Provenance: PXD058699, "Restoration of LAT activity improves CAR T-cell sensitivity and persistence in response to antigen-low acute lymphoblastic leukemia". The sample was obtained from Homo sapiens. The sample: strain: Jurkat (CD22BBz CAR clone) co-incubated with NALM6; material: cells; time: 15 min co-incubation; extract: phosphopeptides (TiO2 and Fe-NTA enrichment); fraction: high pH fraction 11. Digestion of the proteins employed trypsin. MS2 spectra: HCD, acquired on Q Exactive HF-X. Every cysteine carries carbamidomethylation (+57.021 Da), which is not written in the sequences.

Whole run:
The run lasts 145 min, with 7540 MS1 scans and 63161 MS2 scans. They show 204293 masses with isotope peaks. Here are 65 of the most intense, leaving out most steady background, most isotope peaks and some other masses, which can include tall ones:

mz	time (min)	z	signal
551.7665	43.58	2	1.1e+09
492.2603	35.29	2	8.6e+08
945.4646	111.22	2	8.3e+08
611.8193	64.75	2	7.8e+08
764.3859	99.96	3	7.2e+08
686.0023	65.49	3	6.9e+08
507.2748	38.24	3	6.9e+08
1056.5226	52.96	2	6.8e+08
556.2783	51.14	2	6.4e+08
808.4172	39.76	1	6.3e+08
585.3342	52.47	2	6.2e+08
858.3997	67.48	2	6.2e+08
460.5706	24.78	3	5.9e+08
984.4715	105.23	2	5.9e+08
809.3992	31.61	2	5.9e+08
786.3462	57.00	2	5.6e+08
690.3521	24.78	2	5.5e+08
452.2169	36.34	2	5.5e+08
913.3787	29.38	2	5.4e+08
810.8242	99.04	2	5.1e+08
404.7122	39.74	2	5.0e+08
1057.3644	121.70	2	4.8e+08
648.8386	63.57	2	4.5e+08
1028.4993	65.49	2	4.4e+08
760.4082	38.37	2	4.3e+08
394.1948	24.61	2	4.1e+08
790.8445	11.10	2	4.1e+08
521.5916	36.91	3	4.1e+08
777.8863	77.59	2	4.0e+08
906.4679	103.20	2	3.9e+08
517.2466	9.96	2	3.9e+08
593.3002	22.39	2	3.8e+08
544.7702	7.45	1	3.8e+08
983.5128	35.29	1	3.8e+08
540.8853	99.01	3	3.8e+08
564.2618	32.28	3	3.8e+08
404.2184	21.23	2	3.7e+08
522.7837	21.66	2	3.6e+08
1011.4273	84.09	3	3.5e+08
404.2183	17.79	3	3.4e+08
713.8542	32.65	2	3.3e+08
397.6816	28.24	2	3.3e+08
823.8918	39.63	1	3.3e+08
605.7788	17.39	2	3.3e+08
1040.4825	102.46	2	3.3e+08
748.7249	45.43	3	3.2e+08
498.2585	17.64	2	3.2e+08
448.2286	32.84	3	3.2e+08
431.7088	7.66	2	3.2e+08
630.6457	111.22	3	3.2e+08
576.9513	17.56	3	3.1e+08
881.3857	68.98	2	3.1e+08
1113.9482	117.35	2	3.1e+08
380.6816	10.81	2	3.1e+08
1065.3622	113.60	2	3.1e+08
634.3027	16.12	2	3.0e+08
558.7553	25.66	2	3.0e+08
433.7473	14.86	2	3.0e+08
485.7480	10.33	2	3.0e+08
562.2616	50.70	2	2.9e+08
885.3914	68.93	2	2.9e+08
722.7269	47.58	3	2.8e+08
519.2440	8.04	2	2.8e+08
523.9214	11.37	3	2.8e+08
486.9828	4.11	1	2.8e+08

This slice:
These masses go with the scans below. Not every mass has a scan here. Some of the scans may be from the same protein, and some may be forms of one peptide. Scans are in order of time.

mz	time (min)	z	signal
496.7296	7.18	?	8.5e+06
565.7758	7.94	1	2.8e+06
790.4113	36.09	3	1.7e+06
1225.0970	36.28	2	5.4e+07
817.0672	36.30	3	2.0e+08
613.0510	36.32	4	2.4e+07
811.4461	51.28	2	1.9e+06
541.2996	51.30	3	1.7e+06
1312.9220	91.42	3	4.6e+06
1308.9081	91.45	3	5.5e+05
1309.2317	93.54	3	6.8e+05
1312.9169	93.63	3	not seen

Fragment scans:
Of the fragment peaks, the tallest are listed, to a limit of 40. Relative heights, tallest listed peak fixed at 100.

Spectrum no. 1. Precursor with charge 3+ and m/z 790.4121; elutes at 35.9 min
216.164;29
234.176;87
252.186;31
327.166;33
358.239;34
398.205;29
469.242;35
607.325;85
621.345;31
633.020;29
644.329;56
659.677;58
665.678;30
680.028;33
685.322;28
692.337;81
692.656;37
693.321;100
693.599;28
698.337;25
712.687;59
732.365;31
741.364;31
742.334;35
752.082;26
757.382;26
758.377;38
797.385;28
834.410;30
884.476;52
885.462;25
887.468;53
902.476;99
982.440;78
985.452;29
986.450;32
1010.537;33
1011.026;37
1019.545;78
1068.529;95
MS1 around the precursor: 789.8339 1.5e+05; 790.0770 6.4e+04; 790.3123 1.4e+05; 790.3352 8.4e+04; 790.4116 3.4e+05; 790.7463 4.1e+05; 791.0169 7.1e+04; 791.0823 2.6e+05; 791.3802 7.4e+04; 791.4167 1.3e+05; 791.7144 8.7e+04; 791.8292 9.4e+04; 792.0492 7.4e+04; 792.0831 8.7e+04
Candidates, best first:
1) TK[Label:2H(4)]PTQAAGPSSPQK[Label:2H(4)]PPT[Phospho]PEETK[Label:2H(4)]	60%
2) TK[Label:2H(4)]PTQAAGPSS[Phospho]PQK[Label:2H(4)]PPTPEETK[Label:2H(4)]	25%
3) TK[Label:2H(4)]PTQAAGPS[Phospho]SPQK[Label:2H(4)]PPTPEETK[Label:2H(4)]	5%
The doubt is over which residue is modified.
Identified fragments for the first candidate: 252.19: y2 | 607.33: y5 | 982.44: y8 | 757.38: y13++ | 834.41: y15++ | 1068.53: y20++ | 712.69: y20+++ | 234.18: b2 | 884.48: y8-H3PO4 | 797.39: y14-NH3++ | 1019.55: y20-H3PO4++ | 216.16: b2-H2O | 1010.54: b20-H3PO4++ | 327.17: PTQ internal | 358.24: PQK[Label:2H(4)] internal | 398.21: PTQA internal | 469.24: PTQAA internal

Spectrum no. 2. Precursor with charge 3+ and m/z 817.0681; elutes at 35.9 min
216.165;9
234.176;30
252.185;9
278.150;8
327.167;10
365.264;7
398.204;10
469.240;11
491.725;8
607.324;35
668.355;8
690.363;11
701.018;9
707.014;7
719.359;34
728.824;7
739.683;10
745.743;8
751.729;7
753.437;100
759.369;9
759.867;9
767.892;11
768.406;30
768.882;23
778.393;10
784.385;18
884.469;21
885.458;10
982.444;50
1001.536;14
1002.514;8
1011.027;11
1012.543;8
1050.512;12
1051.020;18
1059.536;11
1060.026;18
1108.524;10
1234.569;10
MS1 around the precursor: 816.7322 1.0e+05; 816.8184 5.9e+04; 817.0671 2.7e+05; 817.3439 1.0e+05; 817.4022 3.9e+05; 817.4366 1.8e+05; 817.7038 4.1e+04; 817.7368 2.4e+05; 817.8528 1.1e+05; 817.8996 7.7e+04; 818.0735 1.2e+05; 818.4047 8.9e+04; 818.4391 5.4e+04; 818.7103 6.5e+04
Candidates, best first:
1) TK[Label:2H(4)]PTQAAGPSS[Phospho]PQK[Label:2H(4)]PPT[Phospho]PEETK[Label:2H(4)]	65%
2) TK[Label:2H(4)]PTQAAGPS[Phospho]SPQK[Label:2H(4)]PPT[Phospho]PEETK[Label:2H(4)]	20%
3) TK[Label:2H(4)]PT[Phospho]QAAGPSSPQK[Label:2H(4)]PPT[Phospho]PEETK[Label:2H(4)]	5%
The doubt is over which residue is modified.
Identified fragments for the first candidate: 252.19: y2 | 607.32: y5 | 982.44: y8 | 491.73: y8++ | 234.18: b2 | 690.36: y6-H3PO4 | 884.47: y8-H3PO4 | 216.17: b2-H2O | 1012.54: b11-H3PO4 | 1050.51: b20-H3PO4++ | 327.17: PTQ internal | 398.20: PTQA internal | 469.24: PTQAA internal | 1051.02: b20-H3PO4++ M+1

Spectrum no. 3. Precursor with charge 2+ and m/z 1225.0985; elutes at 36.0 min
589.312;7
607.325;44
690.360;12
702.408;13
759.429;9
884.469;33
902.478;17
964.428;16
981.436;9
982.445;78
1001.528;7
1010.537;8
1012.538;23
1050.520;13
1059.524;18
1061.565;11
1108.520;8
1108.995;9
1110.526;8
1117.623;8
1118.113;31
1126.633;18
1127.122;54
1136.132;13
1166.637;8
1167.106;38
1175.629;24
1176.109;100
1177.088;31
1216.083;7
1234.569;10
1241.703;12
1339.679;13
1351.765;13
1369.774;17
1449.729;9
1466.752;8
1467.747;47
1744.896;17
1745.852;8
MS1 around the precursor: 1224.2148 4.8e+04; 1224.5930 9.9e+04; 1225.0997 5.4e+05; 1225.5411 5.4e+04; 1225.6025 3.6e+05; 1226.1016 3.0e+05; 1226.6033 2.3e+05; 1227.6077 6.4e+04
Candidates, best first:
1) TK[Label:2H(4)]PTQAAGPSS[Phospho]PQK[Label:2H(4)]PPT[Phospho]PEETK[Label:2H(4)]	85%
2) something else	15%
Identified fragments: 607.33: y5 | 982.45: y8 | 1339.68: y11 | 1108.52: y20++ | 702.41: b7 | 759.43: b8 | 1110.53: b11 | 1467.75: b14 | 589.31: y5-H2O | 690.36: y6-H3PO4 | 884.47: y8-H3PO4 | 964.43: y8-H2O | 1241.70: y11-H3PO4 | 1059.52: y20-H3PO4++ | 1012.54: b11-H3PO4 | 1369.77: b14-H3PO4 | 1449.73: b14-H2O | 1744.90: b17-H3PO4 | 1050.52: b20-H3PO4++ | 1176.11: precursor-H3PO4++ | 1216.08: precursor-H2O++

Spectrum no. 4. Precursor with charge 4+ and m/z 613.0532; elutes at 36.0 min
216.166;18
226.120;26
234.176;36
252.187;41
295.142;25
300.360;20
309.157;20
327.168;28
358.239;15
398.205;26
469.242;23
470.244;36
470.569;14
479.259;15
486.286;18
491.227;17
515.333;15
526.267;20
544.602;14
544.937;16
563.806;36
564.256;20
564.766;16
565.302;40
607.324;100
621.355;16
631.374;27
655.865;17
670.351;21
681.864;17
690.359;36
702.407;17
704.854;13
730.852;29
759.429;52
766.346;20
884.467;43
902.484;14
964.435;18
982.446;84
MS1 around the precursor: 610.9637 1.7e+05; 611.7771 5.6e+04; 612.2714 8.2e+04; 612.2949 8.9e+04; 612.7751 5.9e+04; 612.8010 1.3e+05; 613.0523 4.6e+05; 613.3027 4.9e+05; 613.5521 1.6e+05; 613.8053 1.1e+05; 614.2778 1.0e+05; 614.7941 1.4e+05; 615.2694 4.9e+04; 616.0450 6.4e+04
The same neutral mass as scan 3, at another charge and at about the same time. Recurring here: that scan's b7, b8, y5 and y8.
Candidates, best first:
1) TK[Label:2H(4)]PTQAAGPSS[Phospho]PQK[Label:2H(4)]PPT[Phospho]PEETK[Label:2H(4)]	85%
2) something else	15%
Identified fragments: 252.19: y2 | 607.32: y5 | 982.45: y8 | 670.35: y11++ | 564.26: y14+++ | 234.18: b2 | 631.37: b6 | 702.41: b7 | 759.43: b8 | 690.36: y6-H3PO4 | 884.47: y8-H3PO4 | 964.44: y8-H2O | 621.36: y11-H3PO4++ | 704.85: y12-H3PO4++ | 216.17: b2-H2O | 226.12: PQ internal | 309.16: PTQ-H2O internal | 327.17: PTQ internal | 358.24: PQK[Label:2H(4)] internal | 398.21: PTQA internal | 469.24: PTQAA internal | 526.27: PTQAAG internal

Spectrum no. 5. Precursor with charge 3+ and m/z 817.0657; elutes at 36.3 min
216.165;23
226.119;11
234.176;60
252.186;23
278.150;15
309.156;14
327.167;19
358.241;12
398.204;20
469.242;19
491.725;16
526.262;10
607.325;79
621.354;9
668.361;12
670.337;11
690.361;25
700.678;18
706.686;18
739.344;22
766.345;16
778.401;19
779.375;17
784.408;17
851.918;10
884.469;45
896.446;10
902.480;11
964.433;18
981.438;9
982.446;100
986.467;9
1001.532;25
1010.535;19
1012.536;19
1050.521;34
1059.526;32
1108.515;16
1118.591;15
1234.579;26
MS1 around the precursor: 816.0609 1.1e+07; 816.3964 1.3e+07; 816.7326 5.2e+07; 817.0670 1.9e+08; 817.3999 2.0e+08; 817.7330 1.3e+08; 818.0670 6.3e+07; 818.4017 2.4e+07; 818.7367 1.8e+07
The same neutral mass as scan 3, at another charge and at about the same time. Shared peaks include scan 3's y5, y8 and y20++.
Candidates, best first:
1) TK[Label:2H(4)]PTQAAGPSS[Phospho]PQK[Label:2H(4)]PPT[Phospho]PEETK[Label:2H(4)]	75%
2) TK[Label:2H(4)]PTQAAGPS[Phospho]SPQK[Label:2H(4)]PPT[Phospho]PEETK[Label:2H(4)]	15%
The doubt is over which residue is modified.
Identified fragments for the first candidate: 252.19: y2 | 607.33: y5 | 982.45: y8 | 491.73: y8++ | 670.34: y11++ | 1108.52: y20++ | 739.34: y20+++ | 234.18: b2 | 690.36: y6-H3PO4 | 884.47: y8-H3PO4 | 964.43: y8-H2O | 621.35: y11-H3PO4++ | 896.45: y17-H3PO4++ | 1059.53: y20-H3PO4++ | 216.17: b2-H2O | 1012.54: b11-H3PO4 | 1050.52: b20-H3PO4++ | 784.41: precursor-H3PO4+++ | 226.12: PQ internal | 309.16: PTQ-H2O internal | 327.17: PTQ internal | 358.24: PQK[Label:2H(4)] internal | 398.20: PTQA internal | 469.24: PTQAA internal | 526.26: PTQAAG internal

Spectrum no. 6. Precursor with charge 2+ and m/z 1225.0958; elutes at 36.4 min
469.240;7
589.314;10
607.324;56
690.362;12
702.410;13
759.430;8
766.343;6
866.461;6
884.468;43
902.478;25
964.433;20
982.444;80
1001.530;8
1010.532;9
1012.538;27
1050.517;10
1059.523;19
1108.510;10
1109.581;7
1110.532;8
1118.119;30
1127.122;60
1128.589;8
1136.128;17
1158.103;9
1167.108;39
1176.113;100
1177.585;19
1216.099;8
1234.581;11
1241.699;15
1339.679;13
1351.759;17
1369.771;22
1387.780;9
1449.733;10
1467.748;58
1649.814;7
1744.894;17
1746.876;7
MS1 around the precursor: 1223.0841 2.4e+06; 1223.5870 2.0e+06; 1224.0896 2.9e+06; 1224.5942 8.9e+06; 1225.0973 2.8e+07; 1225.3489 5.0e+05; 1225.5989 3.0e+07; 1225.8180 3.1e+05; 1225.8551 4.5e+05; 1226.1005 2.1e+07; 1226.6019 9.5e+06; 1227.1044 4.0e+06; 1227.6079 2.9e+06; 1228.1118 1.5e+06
The same precursor as scan 3 and at about the same time. Recurring here: that scan's b7, b8, b14, y5, y8, y11 and y20++.
Candidates, best first:
1) TK[Label:2H(4)]PTQAAGPSS[Phospho]PQK[Label:2H(4)]PPT[Phospho]PEETK[Label:2H(4)]	85%
2) TK[Label:2H(4)]PTQAAGPS[Phospho]SPQK[Label:2H(4)]PPT[Phospho]PEETK[Label:2H(4)]	5%
The doubt is over which residue is modified.
Identified fragments for the first candidate: 607.32: y5 | 982.44: y8 | 1339.68: y11 | 1108.51: y20++ | 702.41: b7 | 759.43: b8 | 1467.75: b14 | 589.31: y5-H2O | 690.36: y6-H3PO4 | 884.47: y8-H3PO4 | 964.43: y8-H2O | 1241.70: y11-H3PO4 | 1649.81: y15-H3PO4 | 1059.52: y20-H3PO4++ | 1012.54: b11-H3PO4 | 1109.58: b12-H3PO4 | 1369.77: b14-H3PO4 | 1449.73: b14-H2O | 1744.89: b17-H3PO4 | 1050.52: b20-H3PO4++ | 1176.11: precursor-H3PO4++ | 1216.10: precursor-H2O++ | 469.24: PTQAA internal

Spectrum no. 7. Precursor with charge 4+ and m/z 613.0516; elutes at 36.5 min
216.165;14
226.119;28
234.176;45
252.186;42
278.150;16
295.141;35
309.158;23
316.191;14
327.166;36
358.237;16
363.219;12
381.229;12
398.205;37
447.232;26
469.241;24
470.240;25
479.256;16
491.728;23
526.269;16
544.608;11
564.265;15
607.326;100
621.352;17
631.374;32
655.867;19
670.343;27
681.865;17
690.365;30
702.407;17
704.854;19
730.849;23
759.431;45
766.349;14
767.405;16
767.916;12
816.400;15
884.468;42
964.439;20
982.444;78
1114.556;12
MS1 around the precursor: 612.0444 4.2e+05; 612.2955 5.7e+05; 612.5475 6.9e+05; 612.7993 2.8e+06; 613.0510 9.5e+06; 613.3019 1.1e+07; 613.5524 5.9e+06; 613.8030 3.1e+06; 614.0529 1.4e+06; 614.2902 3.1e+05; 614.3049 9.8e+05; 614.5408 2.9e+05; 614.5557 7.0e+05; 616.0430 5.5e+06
The same neutral mass as scan 6, in a different charge state and at about the same time. Shared peaks include that scan's b7, b8, y5 and y8.
Candidates, best first:
1) TK[Label:2H(4)]PTQAAGPSS[Phospho]PQK[Label:2H(4)]PPT[Phospho]PEETK[Label:2H(4)]	95%
Identified fragments: 252.19: y2 | 381.23: y3 | 607.33: y5 | 982.44: y8 | 491.73: y8++ | 1114.56: y9 | 670.34: y11++ | 447.23: y11+++ | 564.27: y14+++ | 234.18: b2 | 631.37: b6 | 316.19: b6++ | 702.41: b7 | 759.43: b8 | 363.22: y3-H2O | 690.37: y6-H3PO4 | 884.47: y8-H3PO4 | 964.44: y8-H2O | 621.35: y11-H3PO4++ | 704.85: y12-H3PO4++ | 216.17: b2-H2O | 226.12: PQ internal | 309.16: PTQ-H2O internal | 327.17: PTQ internal | 358.24: PQK[Label:2H(4)] internal | 398.21: PTQA internal | 469.24: PTQAA internal

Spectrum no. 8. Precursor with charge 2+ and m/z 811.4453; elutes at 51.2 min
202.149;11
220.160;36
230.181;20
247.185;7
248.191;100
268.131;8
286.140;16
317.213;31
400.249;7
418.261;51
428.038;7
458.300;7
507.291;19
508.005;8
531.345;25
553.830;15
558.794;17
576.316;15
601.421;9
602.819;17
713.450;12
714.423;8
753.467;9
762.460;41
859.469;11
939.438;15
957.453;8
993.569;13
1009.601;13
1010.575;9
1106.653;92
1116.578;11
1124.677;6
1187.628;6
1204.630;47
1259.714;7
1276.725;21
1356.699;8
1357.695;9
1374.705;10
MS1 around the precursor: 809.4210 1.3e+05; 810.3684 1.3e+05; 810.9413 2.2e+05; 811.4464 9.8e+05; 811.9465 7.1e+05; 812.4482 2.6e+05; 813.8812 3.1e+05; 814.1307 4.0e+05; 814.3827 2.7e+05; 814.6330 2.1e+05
Candidates, best first:
1) TPSK[Label:2H(4)]PPAQLS[Phospho]PSVPK[Label:2H(4)]	90%
Identified fragments: 248.19: y2 | 531.35: y5 | 1204.63: y11 | 602.82: y11++ | 286.14: b3 | 418.26: b4 | 1374.71: b13 | 230.18: y2-H2O | 713.45: y7-H3PO4 | 1009.60: y10-H3PO4 | 1106.65: y11-H3PO4 | 553.83: y11-H3PO4++ | 268.13: b3-H2O | 400.25: b4-H2O | 993.57: b10-H3PO4 | 1276.73: b13-H3PO4 | 1356.70: b13-H2O | 762.46: precursor-H3PO4++ | 202.15: SK[Label:2H(4)]-H2O internal | 220.16: SK[Label:2H(4)] internal | 317.21: PSK[Label:2H(4)] internal | 507.29: PPAQL internal | 1357.70: b13-H2O M+1

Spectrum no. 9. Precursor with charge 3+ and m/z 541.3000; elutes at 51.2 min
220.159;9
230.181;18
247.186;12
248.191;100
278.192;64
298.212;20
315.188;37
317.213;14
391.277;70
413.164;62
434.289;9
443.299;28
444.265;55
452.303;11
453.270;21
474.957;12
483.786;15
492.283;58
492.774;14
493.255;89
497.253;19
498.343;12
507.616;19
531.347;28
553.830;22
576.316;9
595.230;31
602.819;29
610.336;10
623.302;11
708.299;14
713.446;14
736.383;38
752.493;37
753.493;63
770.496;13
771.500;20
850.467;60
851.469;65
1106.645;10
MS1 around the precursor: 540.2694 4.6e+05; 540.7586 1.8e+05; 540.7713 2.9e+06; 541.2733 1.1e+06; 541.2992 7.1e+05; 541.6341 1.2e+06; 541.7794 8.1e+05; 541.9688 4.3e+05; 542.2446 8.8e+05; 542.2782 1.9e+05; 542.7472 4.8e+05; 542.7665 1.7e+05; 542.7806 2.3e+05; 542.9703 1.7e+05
Same neutral mass as scan 8, in a different charge state and at about the same time. The peaks in common include scan 8's y2, y5 and y11++.
Candidates, best first:
1) TPSK[Label:2H(4)]PPAQLS[Phospho]PSVPK[Label:2H(4)]	85%
2) something else	15%
Identified fragments: 248.19: y2 | 434.29: y4 | 531.35: y5 | 602.82: y11++ | 507.62: y14+++ | 736.38: b14++ | 230.18: y2-H2O | 713.45: y7-H3PO4 | 497.25: y9-NH3++ | 1106.65: y11-H3PO4 | 553.83: y11-H3PO4++ | 317.21: PSK[Label:2H(4)] internal

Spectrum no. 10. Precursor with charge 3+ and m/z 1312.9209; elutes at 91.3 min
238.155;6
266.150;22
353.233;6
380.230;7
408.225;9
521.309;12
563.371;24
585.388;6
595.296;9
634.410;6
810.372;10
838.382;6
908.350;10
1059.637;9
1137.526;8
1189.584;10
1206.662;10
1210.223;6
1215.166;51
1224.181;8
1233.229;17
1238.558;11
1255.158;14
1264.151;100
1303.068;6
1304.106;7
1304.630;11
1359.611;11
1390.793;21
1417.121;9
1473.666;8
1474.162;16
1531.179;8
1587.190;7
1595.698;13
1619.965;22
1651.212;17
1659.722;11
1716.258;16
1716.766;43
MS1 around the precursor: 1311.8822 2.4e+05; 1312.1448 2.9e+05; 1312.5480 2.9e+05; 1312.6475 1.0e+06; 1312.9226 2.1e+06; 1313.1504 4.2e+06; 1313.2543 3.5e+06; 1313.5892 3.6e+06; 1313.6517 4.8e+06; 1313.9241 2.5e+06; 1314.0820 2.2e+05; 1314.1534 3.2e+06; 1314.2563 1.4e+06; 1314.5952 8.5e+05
Candidates, best first:
1) AAS[Phospho]PVLQEDIDIEGVQSEGQDNGAEDSGDTEDELR[Label:13C(6)]R[Label:13C(6)]	90%
Identified fragments: 585.39: y4 | 1189.58: y10 | 595.30: y10++ | 838.38: y15++ | 1238.56: y23++ | 1303.07: y24++ | 1359.61: y25++ | 1417.12: y26++ | 1473.67: y27++ | 1531.18: y28++ | 1595.70: y29++ | 1659.72: y30++ | 1716.26: y31++ | 1587.19: y29-NH3++ | 1651.21: y30-NH3++ | 408.23: b5-H3PO4 | 521.31: b6-H3PO4 | 1474.16: y27++ M+1 | 1716.77: y31++ M+1

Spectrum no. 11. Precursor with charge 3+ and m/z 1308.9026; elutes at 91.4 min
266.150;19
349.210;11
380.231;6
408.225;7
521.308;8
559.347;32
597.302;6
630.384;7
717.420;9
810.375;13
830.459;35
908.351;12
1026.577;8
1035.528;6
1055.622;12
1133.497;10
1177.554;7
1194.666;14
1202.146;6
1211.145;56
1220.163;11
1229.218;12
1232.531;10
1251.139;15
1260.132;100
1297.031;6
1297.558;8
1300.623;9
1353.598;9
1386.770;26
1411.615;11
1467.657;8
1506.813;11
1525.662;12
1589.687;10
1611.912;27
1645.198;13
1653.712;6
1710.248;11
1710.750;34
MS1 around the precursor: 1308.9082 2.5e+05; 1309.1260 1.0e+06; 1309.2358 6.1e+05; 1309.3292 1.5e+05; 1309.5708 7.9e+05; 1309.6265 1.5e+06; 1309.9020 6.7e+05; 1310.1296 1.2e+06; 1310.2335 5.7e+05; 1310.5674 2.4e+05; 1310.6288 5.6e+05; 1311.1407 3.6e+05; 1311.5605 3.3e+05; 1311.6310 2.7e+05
Relative to scan 10, this peptide measures about 12.05 Da lighter. Moved by the same mass, divided by the ion's charge: that scan's y10 to 1177.55, y23++ to 1232.53, y24++ to 1297.03, y25++ to 1353.60, y27++ to 1467.66.
Candidates, best first:
1) AAS[Phospho]PVLQEDIDIEGVQSEGQDNGAEDSGDTEDELRR	60%
2) something else	40%
Identified fragments: 1177.55: y10 | 1232.53: y23++ | 1297.03: y24++ | 1353.60: y25++ | 1467.66: y27++ | 1589.69: y29++ | 1653.71: y30++ | 1710.25: y31++ | 1645.20: y30-NH3++ | 408.23: b5-H3PO4 | 521.31: b6-H3PO4 | 1710.75: y31++ M+1

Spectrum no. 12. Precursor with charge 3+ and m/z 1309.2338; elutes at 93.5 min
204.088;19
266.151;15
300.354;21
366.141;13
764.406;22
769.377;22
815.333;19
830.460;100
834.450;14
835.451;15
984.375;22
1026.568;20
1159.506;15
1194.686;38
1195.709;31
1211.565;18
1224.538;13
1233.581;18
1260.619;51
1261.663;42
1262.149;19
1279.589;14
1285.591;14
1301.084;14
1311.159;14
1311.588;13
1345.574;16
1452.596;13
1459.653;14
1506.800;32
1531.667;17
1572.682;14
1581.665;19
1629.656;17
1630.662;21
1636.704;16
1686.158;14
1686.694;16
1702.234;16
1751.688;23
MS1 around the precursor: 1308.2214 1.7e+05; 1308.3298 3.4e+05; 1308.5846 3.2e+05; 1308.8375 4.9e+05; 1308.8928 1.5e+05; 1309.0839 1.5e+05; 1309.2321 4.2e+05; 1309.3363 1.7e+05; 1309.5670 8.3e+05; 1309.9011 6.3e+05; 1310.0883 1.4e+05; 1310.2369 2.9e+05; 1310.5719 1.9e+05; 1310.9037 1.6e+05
Candidates, best first:
1) AASPVLQEDIDIEGVQSEGQDN[Deamidated]GAEDSGDT[Phospho]EDELRR	45%
2) something else	55%
Identified fragments: 1629.66: y14 | 815.33: y14++ | 1531.67: y14-H3PO4 | 1630.66: y14 M+1

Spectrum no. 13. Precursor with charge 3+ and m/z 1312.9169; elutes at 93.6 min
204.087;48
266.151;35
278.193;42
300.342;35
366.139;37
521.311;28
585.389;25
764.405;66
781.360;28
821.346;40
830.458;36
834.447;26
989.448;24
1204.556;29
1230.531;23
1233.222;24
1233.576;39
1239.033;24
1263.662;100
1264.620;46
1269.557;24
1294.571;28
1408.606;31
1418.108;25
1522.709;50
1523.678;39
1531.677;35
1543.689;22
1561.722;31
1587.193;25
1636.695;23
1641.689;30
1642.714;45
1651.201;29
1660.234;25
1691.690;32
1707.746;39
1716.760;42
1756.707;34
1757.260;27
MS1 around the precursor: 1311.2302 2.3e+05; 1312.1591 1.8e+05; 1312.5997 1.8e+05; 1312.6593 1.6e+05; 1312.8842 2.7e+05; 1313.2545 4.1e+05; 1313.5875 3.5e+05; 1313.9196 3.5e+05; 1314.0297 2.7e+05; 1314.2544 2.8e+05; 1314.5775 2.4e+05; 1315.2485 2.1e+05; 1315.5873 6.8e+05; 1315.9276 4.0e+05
Candidates, best first:
1) AAS[Phospho]PVLQEDIDIEGVQSEGQDNGAEDSGDTEDELR[Label:13C(6)]R[Label:13C(6)]	45%
2) AASPVLQEDIDIEGVQS[Phospho]EGQDNGAEDSGDTEDELR[Label:13C(6)]R[Label:13C(6)]	10%
3) something else	45%
The doubt is over which residue is modified.
Identified fragments for the first candidate: 585.39: y4 | 1561.72: y14 | 781.36: y14++ | 1543.69: y14-H2O | 1294.57: y24-NH3++ | 1408.61: y26-NH3++ | 1587.19: y29-NH3++ | 1651.20: y30-NH3++ | 1707.75: y31-NH3++ | 1757.26: y32-NH3++ | 521.31: b6-H3PO4

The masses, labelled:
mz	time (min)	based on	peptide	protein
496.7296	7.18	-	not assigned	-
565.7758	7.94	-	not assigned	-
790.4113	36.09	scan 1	TK[Label:2H(4)]PTQAAGPSSPQK[Label:2H(4)]PPT[Phospho]PEETK[Label:2H(4)] (site uncertain)	XRCC1
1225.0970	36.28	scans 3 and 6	TK[Label:2H(4)]PTQAAGPSS[Phospho]PQK[Label:2H(4)]PPT[Phospho]PEETK[Label:2H(4)]	XRCC1
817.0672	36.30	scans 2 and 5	TK[Label:2H(4)]PTQAAGPSS[Phospho]PQK[Label:2H(4)]PPT[Phospho]PEETK[Label:2H(4)] (site uncertain)	XRCC1
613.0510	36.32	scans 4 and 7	TK[Label:2H(4)]PTQAAGPSS[Phospho]PQK[Label:2H(4)]PPT[Phospho]PEETK[Label:2H(4)]	XRCC1
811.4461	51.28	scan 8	TPSK[Label:2H(4)]PPAQLS[Phospho]PSVPK[Label:2H(4)]	XRCC1
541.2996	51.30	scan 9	TPSK[Label:2H(4)]PPAQLS[Phospho]PSVPK[Label:2H(4)]	XRCC1
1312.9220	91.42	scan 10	AAS[Phospho]PVLQEDIDIEGVQSEGQDNGAEDSGDTEDELR[Label:13C(6)]R[Label:13C(6)]	XRCC1
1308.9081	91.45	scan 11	AAS[Phospho]PVLQEDIDIEGVQSEGQDNGAEDSGDTEDELRR (uncertain)	XRCC1, if the peptide is right
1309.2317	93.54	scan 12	AASPVLQEDIDIEGVQSEGQDN[Deamidated]GAEDSGDT[Phospho]EDELRR (only a guess)	XRCC1, if the peptide is right
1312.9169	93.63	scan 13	AAS[Phospho]PVLQEDIDIEGVQSEGQDNGAEDSGDTEDELR[Label:13C(6)]R[Label:13C(6)] (only a guess)	XRCC1, if the peptide is right

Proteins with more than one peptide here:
- Scans 1, 2, 3, 4, 5, 6, 7, 8, 9 and 10: 3 peptides of DNA repair protein XRCC1 (XRCC1, P18887). These scans cover residues 257-271 and 437-494 of its 633 residues. Scans 11, 12 and 13 may belong here too.